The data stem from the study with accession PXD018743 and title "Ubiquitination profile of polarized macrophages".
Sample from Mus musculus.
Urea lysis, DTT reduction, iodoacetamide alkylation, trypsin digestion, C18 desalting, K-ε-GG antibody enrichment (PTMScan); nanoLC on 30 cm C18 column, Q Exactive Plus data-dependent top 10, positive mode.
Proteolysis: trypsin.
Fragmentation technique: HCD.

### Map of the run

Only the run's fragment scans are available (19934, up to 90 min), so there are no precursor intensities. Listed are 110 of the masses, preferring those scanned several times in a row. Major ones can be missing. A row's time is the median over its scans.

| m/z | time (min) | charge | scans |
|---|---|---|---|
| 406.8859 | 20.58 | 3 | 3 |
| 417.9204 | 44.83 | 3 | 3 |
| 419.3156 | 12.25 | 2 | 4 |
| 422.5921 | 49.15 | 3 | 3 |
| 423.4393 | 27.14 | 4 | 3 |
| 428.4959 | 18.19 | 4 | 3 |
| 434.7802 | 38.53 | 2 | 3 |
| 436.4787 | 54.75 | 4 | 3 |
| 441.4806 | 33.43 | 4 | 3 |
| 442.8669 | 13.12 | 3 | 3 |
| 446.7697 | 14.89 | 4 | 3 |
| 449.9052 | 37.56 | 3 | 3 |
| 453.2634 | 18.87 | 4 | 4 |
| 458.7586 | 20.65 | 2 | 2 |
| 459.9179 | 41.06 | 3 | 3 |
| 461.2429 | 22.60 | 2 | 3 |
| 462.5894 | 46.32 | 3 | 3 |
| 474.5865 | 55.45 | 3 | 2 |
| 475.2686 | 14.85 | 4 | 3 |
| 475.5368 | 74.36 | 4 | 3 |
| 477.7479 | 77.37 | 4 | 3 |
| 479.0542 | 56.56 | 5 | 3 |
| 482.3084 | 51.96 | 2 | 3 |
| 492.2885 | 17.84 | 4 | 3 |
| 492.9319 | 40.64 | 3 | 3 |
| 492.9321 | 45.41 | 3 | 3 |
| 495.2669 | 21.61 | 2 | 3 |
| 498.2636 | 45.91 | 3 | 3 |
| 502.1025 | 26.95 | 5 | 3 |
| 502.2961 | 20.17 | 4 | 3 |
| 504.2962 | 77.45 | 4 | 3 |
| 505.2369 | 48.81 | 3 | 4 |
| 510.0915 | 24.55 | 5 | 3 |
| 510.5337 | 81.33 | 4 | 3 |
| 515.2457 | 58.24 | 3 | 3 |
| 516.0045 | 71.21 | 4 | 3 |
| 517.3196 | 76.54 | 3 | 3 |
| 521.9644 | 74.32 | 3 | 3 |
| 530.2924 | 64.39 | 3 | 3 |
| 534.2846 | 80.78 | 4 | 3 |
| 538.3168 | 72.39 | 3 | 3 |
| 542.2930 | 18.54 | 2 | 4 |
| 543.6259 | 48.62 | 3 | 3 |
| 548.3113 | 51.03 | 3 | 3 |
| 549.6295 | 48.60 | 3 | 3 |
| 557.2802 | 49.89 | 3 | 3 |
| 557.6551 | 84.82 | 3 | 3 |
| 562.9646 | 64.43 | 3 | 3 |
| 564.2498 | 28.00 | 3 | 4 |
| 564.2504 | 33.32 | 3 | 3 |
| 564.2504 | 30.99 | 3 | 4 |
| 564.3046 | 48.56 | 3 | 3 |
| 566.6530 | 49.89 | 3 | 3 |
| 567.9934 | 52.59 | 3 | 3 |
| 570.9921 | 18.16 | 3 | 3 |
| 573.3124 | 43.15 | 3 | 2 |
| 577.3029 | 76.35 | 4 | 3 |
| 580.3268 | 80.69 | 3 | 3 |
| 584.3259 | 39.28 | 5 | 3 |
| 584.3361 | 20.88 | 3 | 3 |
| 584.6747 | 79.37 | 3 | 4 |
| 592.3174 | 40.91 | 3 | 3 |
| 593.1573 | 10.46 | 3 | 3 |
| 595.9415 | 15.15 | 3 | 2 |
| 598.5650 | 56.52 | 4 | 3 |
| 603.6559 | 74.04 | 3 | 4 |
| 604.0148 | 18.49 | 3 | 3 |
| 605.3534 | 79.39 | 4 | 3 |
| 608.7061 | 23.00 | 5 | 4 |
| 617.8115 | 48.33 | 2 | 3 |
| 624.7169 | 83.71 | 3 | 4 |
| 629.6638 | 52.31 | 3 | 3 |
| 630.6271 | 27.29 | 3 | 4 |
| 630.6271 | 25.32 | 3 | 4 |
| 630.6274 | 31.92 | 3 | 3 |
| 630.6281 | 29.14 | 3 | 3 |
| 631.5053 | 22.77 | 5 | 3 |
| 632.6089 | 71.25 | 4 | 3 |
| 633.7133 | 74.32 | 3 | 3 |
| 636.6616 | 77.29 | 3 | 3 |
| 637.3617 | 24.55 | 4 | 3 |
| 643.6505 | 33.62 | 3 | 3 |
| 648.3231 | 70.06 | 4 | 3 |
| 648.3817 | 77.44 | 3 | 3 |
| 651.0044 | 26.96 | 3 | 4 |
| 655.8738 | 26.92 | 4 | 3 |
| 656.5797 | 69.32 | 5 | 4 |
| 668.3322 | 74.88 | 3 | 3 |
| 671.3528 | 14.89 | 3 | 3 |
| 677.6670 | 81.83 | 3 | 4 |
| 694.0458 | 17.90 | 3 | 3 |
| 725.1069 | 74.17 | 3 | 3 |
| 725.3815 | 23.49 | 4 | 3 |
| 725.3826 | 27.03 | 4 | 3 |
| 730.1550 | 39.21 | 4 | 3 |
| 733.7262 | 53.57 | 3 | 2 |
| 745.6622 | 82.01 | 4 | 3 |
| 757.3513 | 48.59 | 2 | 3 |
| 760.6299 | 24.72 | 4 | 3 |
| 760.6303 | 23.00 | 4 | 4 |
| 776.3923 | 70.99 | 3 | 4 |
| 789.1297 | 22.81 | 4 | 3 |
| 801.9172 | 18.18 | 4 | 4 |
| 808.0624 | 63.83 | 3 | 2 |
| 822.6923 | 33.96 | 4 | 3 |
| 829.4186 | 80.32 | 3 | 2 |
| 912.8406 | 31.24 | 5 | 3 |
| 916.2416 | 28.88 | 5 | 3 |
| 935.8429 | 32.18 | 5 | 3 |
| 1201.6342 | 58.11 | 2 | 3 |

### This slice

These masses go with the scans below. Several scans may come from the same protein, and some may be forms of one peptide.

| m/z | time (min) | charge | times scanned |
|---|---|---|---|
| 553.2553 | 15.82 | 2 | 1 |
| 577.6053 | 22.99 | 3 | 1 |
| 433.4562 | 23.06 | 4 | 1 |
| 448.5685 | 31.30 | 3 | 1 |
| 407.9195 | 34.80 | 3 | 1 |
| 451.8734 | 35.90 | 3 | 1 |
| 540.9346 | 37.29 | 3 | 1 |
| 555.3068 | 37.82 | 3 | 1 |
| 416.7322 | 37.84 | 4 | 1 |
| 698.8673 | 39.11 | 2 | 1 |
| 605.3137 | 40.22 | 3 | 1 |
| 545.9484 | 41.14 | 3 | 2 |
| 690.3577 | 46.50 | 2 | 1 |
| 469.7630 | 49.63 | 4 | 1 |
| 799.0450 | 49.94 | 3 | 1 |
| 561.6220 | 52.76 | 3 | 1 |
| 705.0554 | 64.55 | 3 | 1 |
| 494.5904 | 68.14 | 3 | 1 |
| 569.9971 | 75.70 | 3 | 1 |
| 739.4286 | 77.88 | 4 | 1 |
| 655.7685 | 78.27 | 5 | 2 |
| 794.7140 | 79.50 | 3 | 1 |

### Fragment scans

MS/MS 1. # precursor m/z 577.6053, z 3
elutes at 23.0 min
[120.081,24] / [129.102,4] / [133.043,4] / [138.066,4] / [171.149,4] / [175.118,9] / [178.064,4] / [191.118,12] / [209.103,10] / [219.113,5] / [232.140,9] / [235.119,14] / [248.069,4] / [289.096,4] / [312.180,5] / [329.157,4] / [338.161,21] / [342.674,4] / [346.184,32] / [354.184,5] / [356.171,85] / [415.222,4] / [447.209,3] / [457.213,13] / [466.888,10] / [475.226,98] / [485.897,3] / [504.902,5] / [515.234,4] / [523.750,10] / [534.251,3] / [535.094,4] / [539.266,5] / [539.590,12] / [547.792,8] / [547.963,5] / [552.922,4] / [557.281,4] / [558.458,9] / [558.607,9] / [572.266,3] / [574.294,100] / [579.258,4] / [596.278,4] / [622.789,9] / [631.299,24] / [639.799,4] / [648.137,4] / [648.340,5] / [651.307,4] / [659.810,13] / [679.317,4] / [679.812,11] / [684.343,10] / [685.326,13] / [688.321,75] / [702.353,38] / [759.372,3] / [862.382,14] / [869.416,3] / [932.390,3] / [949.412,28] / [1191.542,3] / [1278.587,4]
Candidate: FAHPSK(+114.04)SC(+57.02)QVENGR, 99%
Fragment matches: y_1 175.118 | y_2 232.140 | y_3 346.184 | y_4 475.226 | y_5 574.294 | y_6 702.353 | y_7 862.382 | y_8 949.412 | y_9 1191.542 | y_9++ 596.278 | y_10 1278.587 | y_10++ 639.799 | y_11++ 688.321 | y_12+++ 504.902 | b_2 219.113 | b_3 356.171 | b_7 869.416 | b_8++ 515.234 | b_9++ 579.258 | y_3-NH3 329.157 | y_4-H2O 457.213 | y_6-H2O 684.343 | y_6-NH3 685.326 | y_6-H2O++ 342.674 | y_8-NH3 932.390 | y_11-H2O++ 679.317 | y_11-NH3++ 679.812 | b_3-H2O 338.161 | a_2 191.118 | int. AH 209.103 | int. HP 235.119 | int. SC(+57.02) 248.069 | int. C(+57.02)Q 289.096 | immonium F 120.081 | immonium C(cam) 133.043

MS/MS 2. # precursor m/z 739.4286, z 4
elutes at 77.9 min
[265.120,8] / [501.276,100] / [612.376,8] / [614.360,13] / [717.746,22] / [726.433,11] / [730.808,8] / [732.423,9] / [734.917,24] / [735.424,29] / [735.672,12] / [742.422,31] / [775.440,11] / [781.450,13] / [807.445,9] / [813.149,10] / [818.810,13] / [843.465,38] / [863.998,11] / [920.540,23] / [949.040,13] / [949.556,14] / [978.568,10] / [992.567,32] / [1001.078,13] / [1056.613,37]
Candidate: FVFDRPLPVSRLVSLIGSKTQIPTQR, 90%
Fragment matches: y_4 501.276 | y_5 614.360 | y_6 742.422 | y_7 843.465 | b_15++ 863.998 | b_16++ 920.540 | b_18++ 992.567 | b_19++ 1056.613 | b_22+++ 818.810 | precursor-H2O++++ 734.917

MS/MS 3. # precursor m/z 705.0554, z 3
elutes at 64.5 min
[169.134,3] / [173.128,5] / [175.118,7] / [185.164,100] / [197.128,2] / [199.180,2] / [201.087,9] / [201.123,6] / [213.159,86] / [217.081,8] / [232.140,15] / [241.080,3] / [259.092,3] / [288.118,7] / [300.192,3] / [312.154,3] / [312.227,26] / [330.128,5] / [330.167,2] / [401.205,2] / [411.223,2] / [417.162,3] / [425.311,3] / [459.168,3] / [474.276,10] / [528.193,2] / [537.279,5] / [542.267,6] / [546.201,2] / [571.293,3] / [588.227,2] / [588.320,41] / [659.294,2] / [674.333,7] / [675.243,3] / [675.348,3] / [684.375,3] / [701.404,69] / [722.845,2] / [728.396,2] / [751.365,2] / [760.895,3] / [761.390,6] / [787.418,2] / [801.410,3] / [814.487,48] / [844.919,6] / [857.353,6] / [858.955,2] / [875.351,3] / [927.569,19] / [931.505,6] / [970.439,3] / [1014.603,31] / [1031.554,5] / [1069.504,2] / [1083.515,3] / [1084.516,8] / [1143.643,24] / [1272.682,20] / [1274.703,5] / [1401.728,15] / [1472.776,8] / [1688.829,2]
Candidate: VIVLSEAEEESLILNK(+114.04)GR, 99%
Fragment matches: y_1 175.118 | y_2 232.140 | y_3 474.276 | y_4 588.320 | y_5 701.404 | y_6 814.487 | y_7 927.569 | y_8 1014.603 | y_9 1143.643 | y_10 1272.682 | y_11 1401.728 | y_12 1472.776 | y_13++ 801.410 | y_14 1688.829 | y_14++ 844.919 | b_2 213.159 | b_3 312.227 | b_4 425.311 | y_4-NH3 571.293 | y_5-NH3 684.375 | a_2 185.164 | int. LS-CO 173.128 | int. EA 201.087 | int. LS 201.123 | int. SE 217.081 | int. EE-H2O 241.080 | int. EE 259.092 | int. SEA 288.118 | int. VLS 300.192 | int. LSE-H2O 312.154 | int. EAE 330.128 | int. LSE 330.167 | int. LSEA 401.205 | int. SEAE 417.162 | int. EAEE 459.168

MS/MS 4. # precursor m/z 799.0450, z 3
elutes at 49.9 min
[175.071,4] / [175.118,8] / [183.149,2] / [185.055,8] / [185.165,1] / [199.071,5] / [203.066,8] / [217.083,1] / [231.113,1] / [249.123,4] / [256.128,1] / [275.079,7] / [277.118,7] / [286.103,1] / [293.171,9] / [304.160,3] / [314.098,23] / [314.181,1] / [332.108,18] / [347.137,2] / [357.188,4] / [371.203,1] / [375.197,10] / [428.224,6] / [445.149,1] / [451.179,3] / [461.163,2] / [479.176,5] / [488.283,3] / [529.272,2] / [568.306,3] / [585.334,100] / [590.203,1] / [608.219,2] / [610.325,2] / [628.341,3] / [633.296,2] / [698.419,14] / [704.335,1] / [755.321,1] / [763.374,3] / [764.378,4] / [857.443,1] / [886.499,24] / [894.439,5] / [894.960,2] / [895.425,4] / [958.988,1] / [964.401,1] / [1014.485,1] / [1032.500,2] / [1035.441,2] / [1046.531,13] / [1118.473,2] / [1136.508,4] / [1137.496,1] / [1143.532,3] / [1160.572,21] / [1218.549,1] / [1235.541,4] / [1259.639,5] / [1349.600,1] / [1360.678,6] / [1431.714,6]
Candidate: DSEFEGGK(+114.04)ATVNC(+57.02)STIPIAER, 99%
Fragment matches: y_1 175.118 | y_2 304.160 | y_3 375.197 | y_4 488.283 | y_5 585.334 | y_5++ 293.171 | y_6 698.419 | y_8 886.499 | y_9 1046.531 | y_10 1160.572 | y_11 1259.639 | y_12 1360.678 | y_13 1431.714 | y_17++ 958.988 | y_18++ 1032.500 | b_2 203.066 | b_3 332.108 | b_4 479.176 | b_5 608.219 | b_8 964.401 | b_9 1035.441 | b_11 1235.541 | b_12 1349.600 | b_13++ 755.321 | y_3-H2O 357.188 | y_5-NH3 568.306 | y_10-NH3 1143.532 | y_15-NH3++ 857.443 | b_2-H2O 185.055 | b_3-H2O 314.098 | b_4-H2O 461.163 | b_5-H2O 590.203 | b_10-H2O 1118.473 | a_2 175.071 | a_4 451.179 | int. SE-H2O 199.071 | int. SE 217.083 | int. EF-CO 249.123 | int. NC(+57.02) 275.079 | int. EF 277.118 | int. K(+114.04)A 314.181 | int. GK(+114.04)A 371.203 | int. GGK(+114.04)A 428.224

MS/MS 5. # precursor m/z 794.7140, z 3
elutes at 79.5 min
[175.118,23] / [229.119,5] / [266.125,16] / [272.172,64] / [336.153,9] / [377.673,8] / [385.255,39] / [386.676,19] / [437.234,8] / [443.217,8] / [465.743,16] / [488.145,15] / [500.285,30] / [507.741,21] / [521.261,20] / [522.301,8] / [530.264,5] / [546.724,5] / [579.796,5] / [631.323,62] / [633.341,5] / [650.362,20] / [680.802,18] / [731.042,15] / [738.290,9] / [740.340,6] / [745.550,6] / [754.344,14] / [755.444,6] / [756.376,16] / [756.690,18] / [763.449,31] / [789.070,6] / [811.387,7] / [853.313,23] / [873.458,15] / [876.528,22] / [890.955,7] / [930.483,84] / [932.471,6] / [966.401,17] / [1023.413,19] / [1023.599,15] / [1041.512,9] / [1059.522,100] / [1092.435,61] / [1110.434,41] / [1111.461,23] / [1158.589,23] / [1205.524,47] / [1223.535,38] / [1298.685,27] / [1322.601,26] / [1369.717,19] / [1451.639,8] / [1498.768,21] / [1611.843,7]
Candidate: unknown

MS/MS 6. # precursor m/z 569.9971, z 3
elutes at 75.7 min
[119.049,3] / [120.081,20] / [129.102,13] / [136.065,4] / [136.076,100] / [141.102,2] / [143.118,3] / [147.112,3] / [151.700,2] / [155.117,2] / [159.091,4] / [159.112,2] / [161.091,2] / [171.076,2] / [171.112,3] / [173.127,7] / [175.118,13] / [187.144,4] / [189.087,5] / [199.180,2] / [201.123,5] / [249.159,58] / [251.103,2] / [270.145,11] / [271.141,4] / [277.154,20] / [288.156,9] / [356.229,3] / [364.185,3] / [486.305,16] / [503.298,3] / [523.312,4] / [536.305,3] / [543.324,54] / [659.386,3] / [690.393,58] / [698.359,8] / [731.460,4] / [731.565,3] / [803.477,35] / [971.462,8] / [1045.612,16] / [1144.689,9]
Candidate: YLTSVVK(+114.04)LFGPLTR, 99%
Fragment matches: y_1 175.118 | y_4 486.305 | y_5 543.324 | y_6 690.393 | y_7 803.477 | y_8 1045.612 | y_8++ 523.312 | y_9 1144.689 | b_2 277.154 | a_2 249.159 | int. TS-CO 161.091 | int. TS-H2O 171.076 | int. TS 189.087 | int. TSV-H2O 270.145 | int. TSV 288.156 | int. K(+114.04)L 356.229 | int. K(+114.04)LF 503.298 | immonium F 120.081 | immonium Y 136.076

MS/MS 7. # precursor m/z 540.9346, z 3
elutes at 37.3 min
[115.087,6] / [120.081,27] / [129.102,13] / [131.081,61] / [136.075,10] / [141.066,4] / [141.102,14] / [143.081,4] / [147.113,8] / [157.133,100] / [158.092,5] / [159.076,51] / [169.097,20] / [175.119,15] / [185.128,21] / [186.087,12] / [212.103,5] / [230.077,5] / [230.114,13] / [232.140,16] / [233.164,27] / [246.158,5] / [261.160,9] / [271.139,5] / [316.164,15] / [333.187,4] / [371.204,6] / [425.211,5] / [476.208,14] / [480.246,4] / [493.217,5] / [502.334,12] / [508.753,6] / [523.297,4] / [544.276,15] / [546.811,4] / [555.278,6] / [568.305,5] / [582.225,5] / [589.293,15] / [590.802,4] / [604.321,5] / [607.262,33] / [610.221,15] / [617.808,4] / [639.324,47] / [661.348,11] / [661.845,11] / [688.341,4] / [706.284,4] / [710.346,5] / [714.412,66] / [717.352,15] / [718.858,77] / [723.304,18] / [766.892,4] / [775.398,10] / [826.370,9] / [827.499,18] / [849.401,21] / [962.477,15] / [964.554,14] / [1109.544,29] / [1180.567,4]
Candidate: SAANPAFLK(+114.04)NC(+57.02)SAR, 99%
Fragment matches: y_1 175.119 | y_2 246.158 | y_3 333.187 | y_4 493.217 | y_5 607.262 | y_6 849.401 | y_7 962.477 | y_8 1109.544 | y_8++ 555.278 | y_9++ 590.802 | y_10++ 639.324 | b_2 159.076 | b_3 230.114 | y_1-NH3 158.092 | y_3-NH3 316.164 | b_2-H2O 141.066 | b_3-H2O 212.103 | a_2 131.081 | immonium F 120.081

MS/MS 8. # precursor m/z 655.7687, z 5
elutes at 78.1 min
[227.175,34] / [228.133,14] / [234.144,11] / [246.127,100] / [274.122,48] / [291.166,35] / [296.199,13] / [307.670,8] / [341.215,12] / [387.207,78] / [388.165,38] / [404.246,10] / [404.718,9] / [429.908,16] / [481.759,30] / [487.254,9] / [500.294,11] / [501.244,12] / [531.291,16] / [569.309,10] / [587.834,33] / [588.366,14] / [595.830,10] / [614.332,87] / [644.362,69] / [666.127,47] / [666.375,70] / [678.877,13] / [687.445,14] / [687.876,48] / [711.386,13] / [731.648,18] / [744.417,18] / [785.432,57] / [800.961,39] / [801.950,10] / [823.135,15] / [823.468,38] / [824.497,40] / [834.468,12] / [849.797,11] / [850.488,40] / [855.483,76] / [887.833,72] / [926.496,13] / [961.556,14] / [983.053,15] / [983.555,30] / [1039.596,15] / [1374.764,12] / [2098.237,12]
Candidate: LLC(+57.02)INPPLFEIHQVLLSPTQHHVALIGSK, 99%
Fragment matches: y_2 234.144 | y_3 291.166 | y_4 404.246 | y_6 588.366 | y_7 687.445 | y_8 824.497 | y_9 961.556 | y_11++ 595.830 | y_12++ 644.362 | y_12+++ 429.908 | y_13 1374.764 | y_13++ 687.876 | y_14++ 744.417 | y_15++ 800.961 | y_16++ 850.488 | y_18++ 983.053 | y_19++ 1039.596 | y_21+++ 785.432 | y_22+++ 823.135 | y_23+++ 855.483 | y_24+++ 887.833 | b_2 227.175 | b_3 387.207 | b_4 500.294 | b_5 614.332 | b_6 711.386 | y_13-H2O++ 678.877 | int. IN 228.133 | int. LC(+57.02)-CO 246.127 | int. LC(+57.02) 274.122 | int. QVL 341.215 | int. C(+57.02)IN 388.165 | int. PLFE 487.254 | int. LC(+57.02)IN 501.244 | y_22+++ 13C 823.468 | y_18++ 13C 983.555

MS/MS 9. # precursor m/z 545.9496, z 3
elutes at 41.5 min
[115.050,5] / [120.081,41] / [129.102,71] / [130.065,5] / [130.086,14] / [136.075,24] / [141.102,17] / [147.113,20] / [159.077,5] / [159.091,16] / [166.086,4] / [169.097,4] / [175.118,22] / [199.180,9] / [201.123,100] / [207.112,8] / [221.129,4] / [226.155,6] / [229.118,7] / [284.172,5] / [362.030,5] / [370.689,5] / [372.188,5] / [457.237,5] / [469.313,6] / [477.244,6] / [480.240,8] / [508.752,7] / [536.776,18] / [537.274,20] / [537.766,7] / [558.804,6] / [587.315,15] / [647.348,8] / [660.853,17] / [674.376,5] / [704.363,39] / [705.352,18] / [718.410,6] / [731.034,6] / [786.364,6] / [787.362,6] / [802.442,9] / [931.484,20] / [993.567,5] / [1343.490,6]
Candidate: DLSFK(+114.04)EQELKER, 99%
Fragment matches: y_1 175.118 | y_5 674.376 | y_6 802.442 | y_7 931.484 | y_8++ 587.315 | y_9++ 660.853 | y_10++ 704.363 | b_2 229.118 | b_5 705.352 | y_7-H2O++ 457.237 | a_2 201.123 | int. K(+114.04)E 372.188 | int. SFK(+114.04) 477.244 | immonium F 120.081

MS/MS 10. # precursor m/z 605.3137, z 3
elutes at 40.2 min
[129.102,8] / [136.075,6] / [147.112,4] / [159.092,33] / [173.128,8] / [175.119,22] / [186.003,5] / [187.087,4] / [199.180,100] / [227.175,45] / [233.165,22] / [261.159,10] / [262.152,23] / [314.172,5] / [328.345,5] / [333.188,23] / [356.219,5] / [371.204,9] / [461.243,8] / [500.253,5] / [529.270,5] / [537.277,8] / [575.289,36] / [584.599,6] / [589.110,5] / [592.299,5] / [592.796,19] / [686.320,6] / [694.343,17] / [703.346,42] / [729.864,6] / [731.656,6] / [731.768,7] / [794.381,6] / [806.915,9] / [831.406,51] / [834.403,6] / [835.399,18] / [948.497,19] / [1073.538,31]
Candidate: LLEAWQK(+114.04)QQNQASR, 99%
Fragment matches: y_1 175.119 | y_2 262.152 | y_3 333.188 | y_4 461.243 | y_5 575.289 | y_6 703.346 | y_7 831.406 | y_8 1073.538 | y_8++ 537.277 | y_10++ 694.343 | y_11++ 729.864 | y_12++ 794.381 | b_2 227.175 | b_3 356.219 | y_6-NH3 686.320 | y_9-H2O++ 592.299 | y_9-NH3++ 592.796 | a_2 199.180 | int. LEA 314.172 | int. QK(+114.04) 371.204 | int. LEAW 500.253 | immonium W 159.092

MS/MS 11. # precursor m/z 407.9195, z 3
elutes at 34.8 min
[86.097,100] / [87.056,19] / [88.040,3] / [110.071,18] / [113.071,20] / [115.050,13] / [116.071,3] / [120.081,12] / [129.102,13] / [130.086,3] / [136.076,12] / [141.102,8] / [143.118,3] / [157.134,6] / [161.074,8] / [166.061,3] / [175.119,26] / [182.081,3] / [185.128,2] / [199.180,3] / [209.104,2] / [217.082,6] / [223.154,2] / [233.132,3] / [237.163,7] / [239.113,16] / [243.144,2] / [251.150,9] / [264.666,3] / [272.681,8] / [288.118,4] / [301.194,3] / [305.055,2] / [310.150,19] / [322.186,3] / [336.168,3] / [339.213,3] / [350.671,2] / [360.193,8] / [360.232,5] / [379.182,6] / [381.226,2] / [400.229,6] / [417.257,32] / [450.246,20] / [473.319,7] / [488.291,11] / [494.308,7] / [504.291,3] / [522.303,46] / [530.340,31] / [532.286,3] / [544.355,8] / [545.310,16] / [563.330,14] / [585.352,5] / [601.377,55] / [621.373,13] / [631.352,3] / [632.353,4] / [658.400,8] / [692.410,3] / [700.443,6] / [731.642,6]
Candidate: THAVLVALK(+114.04)R, 99%
Fragment matches: y_1 175.119 | y_2 417.257 | y_3 530.340 | y_4 601.377 | y_4++ 301.194 | y_5 700.443 | b_2 239.113 | b_3 310.150 | b_5 522.303 | b_6 621.373 | b_7 692.410 | y_2-NH3 400.229 | b_5-H2O 504.291 | a_5 494.308 | int. AL-CO 157.134 | int. AL 185.128 | int. HA 209.104 | immonium L/I 86.097 | immonium H 110.071

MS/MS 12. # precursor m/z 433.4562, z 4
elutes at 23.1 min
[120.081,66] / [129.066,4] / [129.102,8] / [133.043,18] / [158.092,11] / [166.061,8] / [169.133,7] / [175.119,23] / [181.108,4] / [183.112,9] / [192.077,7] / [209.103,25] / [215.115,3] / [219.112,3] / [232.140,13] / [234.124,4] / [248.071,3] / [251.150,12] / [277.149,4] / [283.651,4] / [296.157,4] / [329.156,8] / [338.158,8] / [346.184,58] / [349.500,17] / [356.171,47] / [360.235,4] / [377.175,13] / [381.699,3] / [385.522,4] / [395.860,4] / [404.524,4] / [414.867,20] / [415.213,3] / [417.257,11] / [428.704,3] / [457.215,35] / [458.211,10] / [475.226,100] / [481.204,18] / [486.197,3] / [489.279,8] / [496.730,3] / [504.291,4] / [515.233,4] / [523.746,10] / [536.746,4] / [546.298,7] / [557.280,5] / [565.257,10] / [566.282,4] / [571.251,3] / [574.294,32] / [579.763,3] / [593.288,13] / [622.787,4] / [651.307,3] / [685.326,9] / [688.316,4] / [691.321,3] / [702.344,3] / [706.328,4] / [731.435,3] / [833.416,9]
The same neutral mass as scan 1, at another charge and at about the same time. Shared peaks include that scan's b_3, b_8++, y_1, y_2, y_3, y_4, y_5 and y_11++.
Candidate: FAHPSK(+114.04)SC(+57.02)QVENGR, 99%
Fragment matches: y_1 175.119 | y_2 232.140 | y_3 346.184 | y_4 475.226 | y_5 574.294 | y_11++ 688.316 | b_2 219.112 | b_3 356.171 | b_8++ 515.233 | y_1-NH3 158.092 | y_2-NH3 215.115 | y_3-NH3 329.156 | y_4-H2O 457.215 | y_6-NH3 685.326 | b_3-H2O 338.158 | int. AH-CO 181.108 | int. AH 209.103 | int. SC(+57.02) 248.071 | immonium F 120.081 | immonium C(cam) 133.043

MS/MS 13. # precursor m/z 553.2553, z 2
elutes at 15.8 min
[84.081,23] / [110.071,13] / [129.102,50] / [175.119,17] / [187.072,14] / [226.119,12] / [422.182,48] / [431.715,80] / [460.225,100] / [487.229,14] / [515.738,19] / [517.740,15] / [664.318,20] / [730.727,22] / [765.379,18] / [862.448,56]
Candidate: ADGPTK(+114.04)C(+57.02)SR, 98%
Fragment matches: y_1 175.119 | y_3 422.182 | y_4 664.318 | y_5 765.379 | y_6++ 431.715 | y_7++ 460.225 | y_8++ 517.740 | b_2 187.072

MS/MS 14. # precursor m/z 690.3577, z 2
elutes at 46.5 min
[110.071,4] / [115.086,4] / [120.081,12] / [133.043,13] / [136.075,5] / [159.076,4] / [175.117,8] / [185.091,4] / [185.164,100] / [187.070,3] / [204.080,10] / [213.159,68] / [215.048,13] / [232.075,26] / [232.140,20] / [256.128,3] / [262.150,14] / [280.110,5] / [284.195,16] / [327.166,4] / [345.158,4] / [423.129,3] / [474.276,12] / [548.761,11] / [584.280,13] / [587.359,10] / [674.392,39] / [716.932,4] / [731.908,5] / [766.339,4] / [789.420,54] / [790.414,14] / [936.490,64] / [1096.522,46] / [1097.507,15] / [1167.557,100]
Candidate: VIAC(+57.02)FDSLK(+114.04)GR, 99%
Fragment matches: y_1 175.117 | y_2 232.140 | y_3 474.276 | y_4 587.359 | y_5 674.392 | y_6 789.420 | y_7 936.490 | y_8 1096.522 | y_8++ 548.761 | y_9 1167.557 | y_9++ 584.280 | b_2 213.159 | b_3 284.195 | a_2 185.164 | int. AC(+57.02)-CO 204.080 | int. AC(+57.02) 232.075 | int. IAC(+57.02) 345.158 | int. C(+57.02)FD 423.129 | immonium F 120.081 | immonium C(cam) 133.043

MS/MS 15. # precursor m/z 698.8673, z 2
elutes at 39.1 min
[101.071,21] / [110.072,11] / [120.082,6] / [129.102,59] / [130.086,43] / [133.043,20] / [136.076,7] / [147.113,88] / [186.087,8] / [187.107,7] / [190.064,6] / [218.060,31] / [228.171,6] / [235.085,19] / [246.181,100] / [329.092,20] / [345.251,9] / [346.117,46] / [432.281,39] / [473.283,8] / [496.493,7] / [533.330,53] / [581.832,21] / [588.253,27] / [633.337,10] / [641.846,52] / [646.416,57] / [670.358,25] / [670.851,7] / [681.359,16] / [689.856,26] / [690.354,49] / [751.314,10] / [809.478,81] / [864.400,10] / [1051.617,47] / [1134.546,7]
Candidate: C(+57.02)GQK(+114.04)YLTSVVK, 99%
Fragment matches: y_1 147.113 | y_2 246.181 | y_3 345.251 | y_4 432.281 | y_5 533.330 | y_6 646.416 | y_7 809.478 | y_8 1051.617 | b_2 218.060 | b_3 346.117 | b_4 588.253 | b_5 751.314 | b_6 864.400 | y_1-H2O 129.102 | y_1-NH3 130.086 | y_2-H2O 228.171 | y_9-NH3++ 581.832 | b_3-NH3 329.092 | b_9-NH3 1134.546 | a_1 133.043 | a_2 190.064 | precursor-H2O++ 689.856 | precursor-NH3++ 690.354 | int. GQ 186.087 | int. SV 187.107 | immonium Q 101.071 | immonium Y 136.076

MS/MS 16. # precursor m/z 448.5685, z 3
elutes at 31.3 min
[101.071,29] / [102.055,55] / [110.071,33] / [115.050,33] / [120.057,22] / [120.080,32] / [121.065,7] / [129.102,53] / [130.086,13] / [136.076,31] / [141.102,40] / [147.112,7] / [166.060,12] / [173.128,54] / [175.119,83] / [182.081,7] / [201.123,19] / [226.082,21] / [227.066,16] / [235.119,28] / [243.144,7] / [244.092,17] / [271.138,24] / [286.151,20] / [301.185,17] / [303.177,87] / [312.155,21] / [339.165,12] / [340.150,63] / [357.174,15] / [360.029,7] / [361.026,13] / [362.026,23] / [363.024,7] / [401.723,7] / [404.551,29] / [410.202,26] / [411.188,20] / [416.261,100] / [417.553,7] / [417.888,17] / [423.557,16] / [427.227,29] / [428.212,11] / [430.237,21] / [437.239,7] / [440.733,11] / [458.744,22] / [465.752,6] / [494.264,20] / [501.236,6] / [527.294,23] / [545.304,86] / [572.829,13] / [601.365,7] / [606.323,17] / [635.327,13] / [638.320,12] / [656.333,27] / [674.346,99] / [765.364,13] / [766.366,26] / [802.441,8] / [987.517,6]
Candidate: QDLAK(+114.04)EEIQR, 99%
Fragment matches: y_1 175.119 | y_2 303.177 | y_3 416.261 | y_4 545.304 | y_5 674.346 | y_6++ 458.744 | y_7 987.517 | y_7++ 494.264 | b_2 244.092 | b_3 357.174 | b_4 428.212 | y_2-NH3 286.151 | y_4-H2O 527.294 | y_5-H2O 656.333 | b_2-H2O 226.082 | b_2-NH3 227.066 | b_3-H2O 339.165 | b_3-NH3 340.150 | b_4-H2O 410.202 | b_4-NH3 411.188 | a_1 101.071 | immonium E 102.055

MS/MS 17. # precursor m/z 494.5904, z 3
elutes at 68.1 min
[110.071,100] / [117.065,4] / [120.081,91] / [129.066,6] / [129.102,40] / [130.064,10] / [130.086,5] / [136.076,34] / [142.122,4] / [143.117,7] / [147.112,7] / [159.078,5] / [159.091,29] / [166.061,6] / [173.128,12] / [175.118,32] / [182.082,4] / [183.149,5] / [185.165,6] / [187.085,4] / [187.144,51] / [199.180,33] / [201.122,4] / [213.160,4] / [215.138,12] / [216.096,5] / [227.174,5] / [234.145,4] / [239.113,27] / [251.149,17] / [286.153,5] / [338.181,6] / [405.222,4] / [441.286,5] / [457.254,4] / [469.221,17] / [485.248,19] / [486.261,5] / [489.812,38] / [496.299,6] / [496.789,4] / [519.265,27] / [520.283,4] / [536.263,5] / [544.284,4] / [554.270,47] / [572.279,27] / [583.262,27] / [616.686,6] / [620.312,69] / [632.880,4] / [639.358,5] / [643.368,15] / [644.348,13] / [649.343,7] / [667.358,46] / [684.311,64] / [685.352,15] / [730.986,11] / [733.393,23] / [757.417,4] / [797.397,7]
Candidate: HTVFSIITNFM(+15.99)R, 99%
Fragment matches: y_1 175.118 | y_3 469.221 | y_4 583.262 | y_5 684.311 | y_6 797.397 | b_2 239.113 | b_3 338.181 | b_4 485.248 | b_5 572.279 | y_3-CH4SO 405.222 | y_4-CH4SO 519.265 | y_5-CH4SO 620.312 | y_6-CH4SO 733.393 | b_5-H2O 554.270 | b_6-H2O 667.358 | a_4 457.254 | a_5 544.284 | int. TV-CO 173.128 | int. IT-CO 187.144 | int. II-CO 199.180 | int. TV 201.122 | int. IT 215.138 | int. TN 216.096 | int. II 227.174 | immonium H 110.071 | immonium F 120.081

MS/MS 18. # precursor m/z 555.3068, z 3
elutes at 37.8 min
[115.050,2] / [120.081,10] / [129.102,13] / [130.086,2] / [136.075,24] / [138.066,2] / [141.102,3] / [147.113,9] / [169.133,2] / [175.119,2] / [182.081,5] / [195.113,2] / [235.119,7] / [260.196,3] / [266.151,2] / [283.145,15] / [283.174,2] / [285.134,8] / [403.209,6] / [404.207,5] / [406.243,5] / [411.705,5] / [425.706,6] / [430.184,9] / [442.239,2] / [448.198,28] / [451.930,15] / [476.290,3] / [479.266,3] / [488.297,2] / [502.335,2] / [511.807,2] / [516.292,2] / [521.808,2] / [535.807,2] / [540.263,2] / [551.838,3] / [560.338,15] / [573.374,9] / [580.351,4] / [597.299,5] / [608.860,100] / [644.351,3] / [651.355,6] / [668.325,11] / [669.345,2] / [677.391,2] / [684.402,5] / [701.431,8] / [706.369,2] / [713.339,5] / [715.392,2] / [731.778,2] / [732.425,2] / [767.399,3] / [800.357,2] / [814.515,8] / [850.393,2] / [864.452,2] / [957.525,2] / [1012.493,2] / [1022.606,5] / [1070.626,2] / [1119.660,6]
Candidate: YFHPPAHLQAK(+114.04)IK, 99%
Fragment matches: y_1 147.113 | y_2 260.196 | y_3 502.335 | y_4 573.374 | y_5 701.431 | y_6 814.515 | y_7++ 476.290 | y_8 1022.606 | y_8++ 511.807 | y_9 1119.660 | y_9++ 560.338 | y_10++ 608.860 | y_10+++ 406.243 | y_11++ 677.391 | y_11+++ 451.930 | b_3 448.198 | b_6 713.339 | b_7 850.393 | b_7++ 425.706 | y_1-H2O 129.102 | y_1-NH3 130.086 | y_5-NH3 684.402 | b_3-H2O 430.184 | a_2 283.145 | int. PP 195.113 | int. HP 235.119 | int. PPA 266.151 | int. FH 285.134 | int. HPPA 403.209 | int. QAK(+114.04) 442.239 | int. PPAHL 516.292 | int. PPAHLQ 644.351 | immonium F 120.081 | immonium Y 136.075

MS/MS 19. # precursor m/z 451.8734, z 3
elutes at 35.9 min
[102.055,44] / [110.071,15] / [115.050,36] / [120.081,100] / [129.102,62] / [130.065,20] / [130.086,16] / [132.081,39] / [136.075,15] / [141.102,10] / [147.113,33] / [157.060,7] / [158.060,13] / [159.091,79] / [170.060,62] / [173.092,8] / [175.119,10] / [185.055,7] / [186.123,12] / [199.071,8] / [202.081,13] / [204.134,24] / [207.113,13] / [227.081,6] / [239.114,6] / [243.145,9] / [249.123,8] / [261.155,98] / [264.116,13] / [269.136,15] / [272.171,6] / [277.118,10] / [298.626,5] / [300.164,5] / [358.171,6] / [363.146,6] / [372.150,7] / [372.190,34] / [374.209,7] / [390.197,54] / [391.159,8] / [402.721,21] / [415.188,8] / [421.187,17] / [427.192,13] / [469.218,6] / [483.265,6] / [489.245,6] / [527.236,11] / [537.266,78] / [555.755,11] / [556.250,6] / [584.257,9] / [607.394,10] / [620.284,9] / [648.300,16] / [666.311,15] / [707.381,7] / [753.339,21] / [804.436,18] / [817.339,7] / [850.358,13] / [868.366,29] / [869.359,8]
Candidate: WGK(+114.04)DSEFEGGK, 99%
Fragment matches: y_1 147.113 | y_2 204.134 | y_3 261.155 | y_4 390.197 | y_5 537.266 | y_5++ 269.136 | y_6 666.311 | y_7 753.339 | y_8 868.366 | y_9++ 555.755 | b_6 817.339 | y_1-H2O 129.102 | y_1-NH3 130.086 | y_2-H2O 186.123 | y_3-H2O 243.145 | y_4-H2O 372.190 | y_6-H2O 648.300 | y_8-H2O 850.358 | b_3-NH3 469.218 | int. GG 115.050 | int. EF-CO 249.123 | int. GK(+114.04)-CO 272.171 | int. EF 277.118 | int. GK(+114.04) 300.164 | int. K(+114.04)D 358.171 | int. FEGG 391.159 | immonium E 102.055 | immonium F 120.081 | immonium W 159.091

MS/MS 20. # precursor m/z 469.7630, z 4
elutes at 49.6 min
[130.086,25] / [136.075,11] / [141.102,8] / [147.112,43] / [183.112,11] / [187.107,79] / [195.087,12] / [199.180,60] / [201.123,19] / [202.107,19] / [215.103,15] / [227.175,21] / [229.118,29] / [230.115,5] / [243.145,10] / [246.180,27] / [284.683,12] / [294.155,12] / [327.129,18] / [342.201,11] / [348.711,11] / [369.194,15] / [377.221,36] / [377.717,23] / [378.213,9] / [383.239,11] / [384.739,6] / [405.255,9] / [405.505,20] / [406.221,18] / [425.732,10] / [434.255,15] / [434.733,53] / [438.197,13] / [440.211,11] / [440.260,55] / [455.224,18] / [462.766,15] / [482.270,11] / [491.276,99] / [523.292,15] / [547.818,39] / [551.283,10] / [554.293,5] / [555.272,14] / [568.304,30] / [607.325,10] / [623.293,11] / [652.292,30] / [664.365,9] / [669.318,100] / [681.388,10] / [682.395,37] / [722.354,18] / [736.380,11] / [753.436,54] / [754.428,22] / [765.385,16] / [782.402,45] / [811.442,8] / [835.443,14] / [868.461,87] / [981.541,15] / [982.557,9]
Candidate: DVKPDNLLLDAK(+114.04)GHVK, 99%
Fragment matches: y_1 147.112 | y_2 246.180 | y_3 383.239 | y_4 440.260 | y_5 682.395 | y_6 753.436 | y_6++ 377.221 | y_7 868.461 | y_7++ 434.733 | y_8 981.541 | y_8++ 491.276 | y_9++ 547.818 | b_2 215.103 | b_5 555.272 | b_6 669.318 | b_7 782.402 | y_1-NH3 130.086 | y_7-H2O++ 425.732 | y_8-H2O++ 482.270 | b_6-NH3 652.292 | a_2 187.107 | int. GH 195.087 | int. LL-CO 199.180 | int. LD-CO 201.123 | int. LL 227.175 | int. LD 229.118 | int. GHV 294.155 | int. PDN 327.129 | int. LLD 342.201 | int. PDNL 440.211 | int. KPDN 455.224

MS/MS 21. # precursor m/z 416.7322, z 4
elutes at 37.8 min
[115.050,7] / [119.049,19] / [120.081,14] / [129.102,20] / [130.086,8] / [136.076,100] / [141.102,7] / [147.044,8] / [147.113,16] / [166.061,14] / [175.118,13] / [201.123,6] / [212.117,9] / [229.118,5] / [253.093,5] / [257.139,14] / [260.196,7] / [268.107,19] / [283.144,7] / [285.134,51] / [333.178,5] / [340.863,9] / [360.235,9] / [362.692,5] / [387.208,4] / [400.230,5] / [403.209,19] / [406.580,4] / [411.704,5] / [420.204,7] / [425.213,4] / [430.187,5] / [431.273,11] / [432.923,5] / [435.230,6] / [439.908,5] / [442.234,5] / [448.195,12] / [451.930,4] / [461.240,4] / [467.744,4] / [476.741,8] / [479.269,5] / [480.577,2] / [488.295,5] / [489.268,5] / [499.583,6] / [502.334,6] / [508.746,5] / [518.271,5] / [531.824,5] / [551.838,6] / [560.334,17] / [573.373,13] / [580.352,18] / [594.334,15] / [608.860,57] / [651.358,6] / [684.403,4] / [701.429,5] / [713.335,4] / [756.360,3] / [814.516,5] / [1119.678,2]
The same neutral mass as scan 18, at another charge and at about the same time. Recurring here: that scan's y_2, y_3, y_4, y_5, y_6, y_9++, y_10++ and y_11+++.
Candidate: YFHPPAHLQAK(+114.04)IK, 99%
Fragment matches: y_1 147.113 | y_2 260.196 | y_3 502.334 | y_4 573.373 | y_5 701.429 | y_6 814.516 | y_9++ 560.334 | y_10++ 608.860 | y_11+++ 451.930 | b_3 448.195 | b_6 713.335 | y_1-H2O 129.102 | y_1-NH3 130.086 | y_5-NH3 684.403 | b_3-H2O 430.187 | a_2 283.144 | a_3 420.204 | int. FH-CO 257.139 | int. FH 285.134 | int. HPPA 403.209 | immonium F 120.081 | immonium Y 136.076

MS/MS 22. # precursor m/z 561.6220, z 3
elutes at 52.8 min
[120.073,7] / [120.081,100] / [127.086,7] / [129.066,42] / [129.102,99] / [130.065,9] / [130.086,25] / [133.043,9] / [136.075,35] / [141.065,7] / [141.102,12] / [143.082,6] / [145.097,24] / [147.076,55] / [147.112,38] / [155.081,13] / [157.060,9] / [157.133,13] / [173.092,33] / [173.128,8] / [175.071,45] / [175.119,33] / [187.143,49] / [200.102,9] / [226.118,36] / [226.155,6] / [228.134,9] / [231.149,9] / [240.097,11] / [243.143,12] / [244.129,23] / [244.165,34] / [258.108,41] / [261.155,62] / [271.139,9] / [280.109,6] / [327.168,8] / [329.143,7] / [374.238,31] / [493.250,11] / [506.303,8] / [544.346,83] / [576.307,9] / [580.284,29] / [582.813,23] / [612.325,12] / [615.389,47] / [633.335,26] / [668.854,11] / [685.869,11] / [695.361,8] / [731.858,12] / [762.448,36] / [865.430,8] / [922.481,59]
Candidate: SSTAATK(+114.04)C(+57.02)FAGLLNK, 99%
Fragment matches: y_1 147.112 | y_2 261.155 | y_3 374.238 | y_4++ 244.165 | y_5 544.346 | y_6 615.389 | y_7 762.448 | y_8 922.481 | y_9++ 582.813 | y_10++ 633.335 | y_11++ 668.854 | b_2 175.071 | y_1-H2O 129.102 | y_1-NH3 130.086 | y_2-H2O 243.143 | y_2-NH3 244.129 | y_12-H2O++ 695.361 | b_2-H2O 157.060 | b_3-H2O 258.108 | b_4-H2O 329.143 | a_2 147.076 | int. AG 129.066 | int. AA 143.082 | int. TA-CO 145.097 | int. TA-H2O 155.081 | int. TA 173.092 | int. LN 228.134 | immonium F 120.081 | immonium C(cam) 133.043

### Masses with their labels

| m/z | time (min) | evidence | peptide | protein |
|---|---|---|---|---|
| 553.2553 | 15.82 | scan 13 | ADGPTK(+114.04)C(+57.02)SR | Mms19 |
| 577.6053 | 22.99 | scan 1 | FAHPSK(+114.04)SC(+57.02)QVENGR | Mbnl1 |
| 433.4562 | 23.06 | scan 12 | FAHPSK(+114.04)SC(+57.02)QVENGR | Mbnl1 |
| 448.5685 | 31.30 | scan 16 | QDLAK(+114.04)EEIQR | Nup88 |
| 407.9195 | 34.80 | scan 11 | THAVLVALK(+114.04)R | Psma1 |
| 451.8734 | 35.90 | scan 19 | WGK(+114.04)DSEFEGGK | Nup88 |
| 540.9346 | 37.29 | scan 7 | SAANPAFLK(+114.04)NC(+57.02)SAR | Nup88 |
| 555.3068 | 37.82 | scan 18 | YFHPPAHLQAK(+114.04)IK | Mbnl1 (or a close relative) |
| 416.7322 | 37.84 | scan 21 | YFHPPAHLQAK(+114.04)IK | Mbnl1 (or a close relative) |
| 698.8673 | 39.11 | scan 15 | C(+57.02)GQK(+114.04)YLTSVVK | Cyba |
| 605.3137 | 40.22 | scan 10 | LLEAWQK(+114.04)QQNQASR | Abcc3 |
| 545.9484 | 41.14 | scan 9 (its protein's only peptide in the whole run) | DLSFK(+114.04)EQELKER | Map3k20 (rests on one peptide) |
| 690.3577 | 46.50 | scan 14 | VIAC(+57.02)FDSLK(+114.04)GR | Mbnl1 (or a close relative) |
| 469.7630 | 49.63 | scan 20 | DVKPDNLLLDAK(+114.04)GHVK | Stk38l |
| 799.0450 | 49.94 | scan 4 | DSEFEGGK(+114.04)ATVNC(+57.02)STIPIAER | Nup88 |
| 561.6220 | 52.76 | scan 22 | SSTAATK(+114.04)C(+57.02)FAGLLNK | Mms19 |
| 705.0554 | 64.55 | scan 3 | VIVLSEAEEESLILNK(+114.04)GR | Nup88 |
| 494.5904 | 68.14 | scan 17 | HTVFSIITNFM(+15.99)R | Mms19 |
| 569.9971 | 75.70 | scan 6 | YLTSVVK(+114.04)LFGPLTR | Cyba |
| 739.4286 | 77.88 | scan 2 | FVFDRPLPVSRLVSLIGSKTQIPTQR | Psma1 |
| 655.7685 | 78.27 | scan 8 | LLC(+57.02)INPPLFEIHQVLLSPTQHHVALIGSK | Nup88 |
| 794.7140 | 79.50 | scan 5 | unknown | - |

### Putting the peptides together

- Scans 1, 12, 14, 18 and 21: 3 peptides of Muscleblind-like protein 1 (Mbnl1, Q9JKP5). These scans cover residues 36-60 and 235-247 of its 341 residues. 2 of the peptides could also come from a close relative.
- Scans 2 and 11: 2 peptides of Proteasome subunit alpha type-1 (Psma1, Q9R1P4). These scans cover residues 42-51 and 97-122 of its 263 residues.
- Scans 3, 4, 7, 8, 16 and 19: 6 peptides of Nuclear pore complex protein Nup88 (Nup88, Q8CEC0). These scans cover residues 103-131, 142-165, 213-230, 541-554 and 586-595 of its 753 residues.
- Scans 6 and 15: 2 peptides of Cytochrome b-245 light chain (Cyba, Q61462). These scans cover residues 68-85 of its 192 residues.
- Scans 13, 17 and 22: 3 peptides of MMS19 nucleotide excision repair protein homolog (Mms19, Q9D071). These scans cover residues 150-161, 544-552 and 754-768 of its 1031 residues.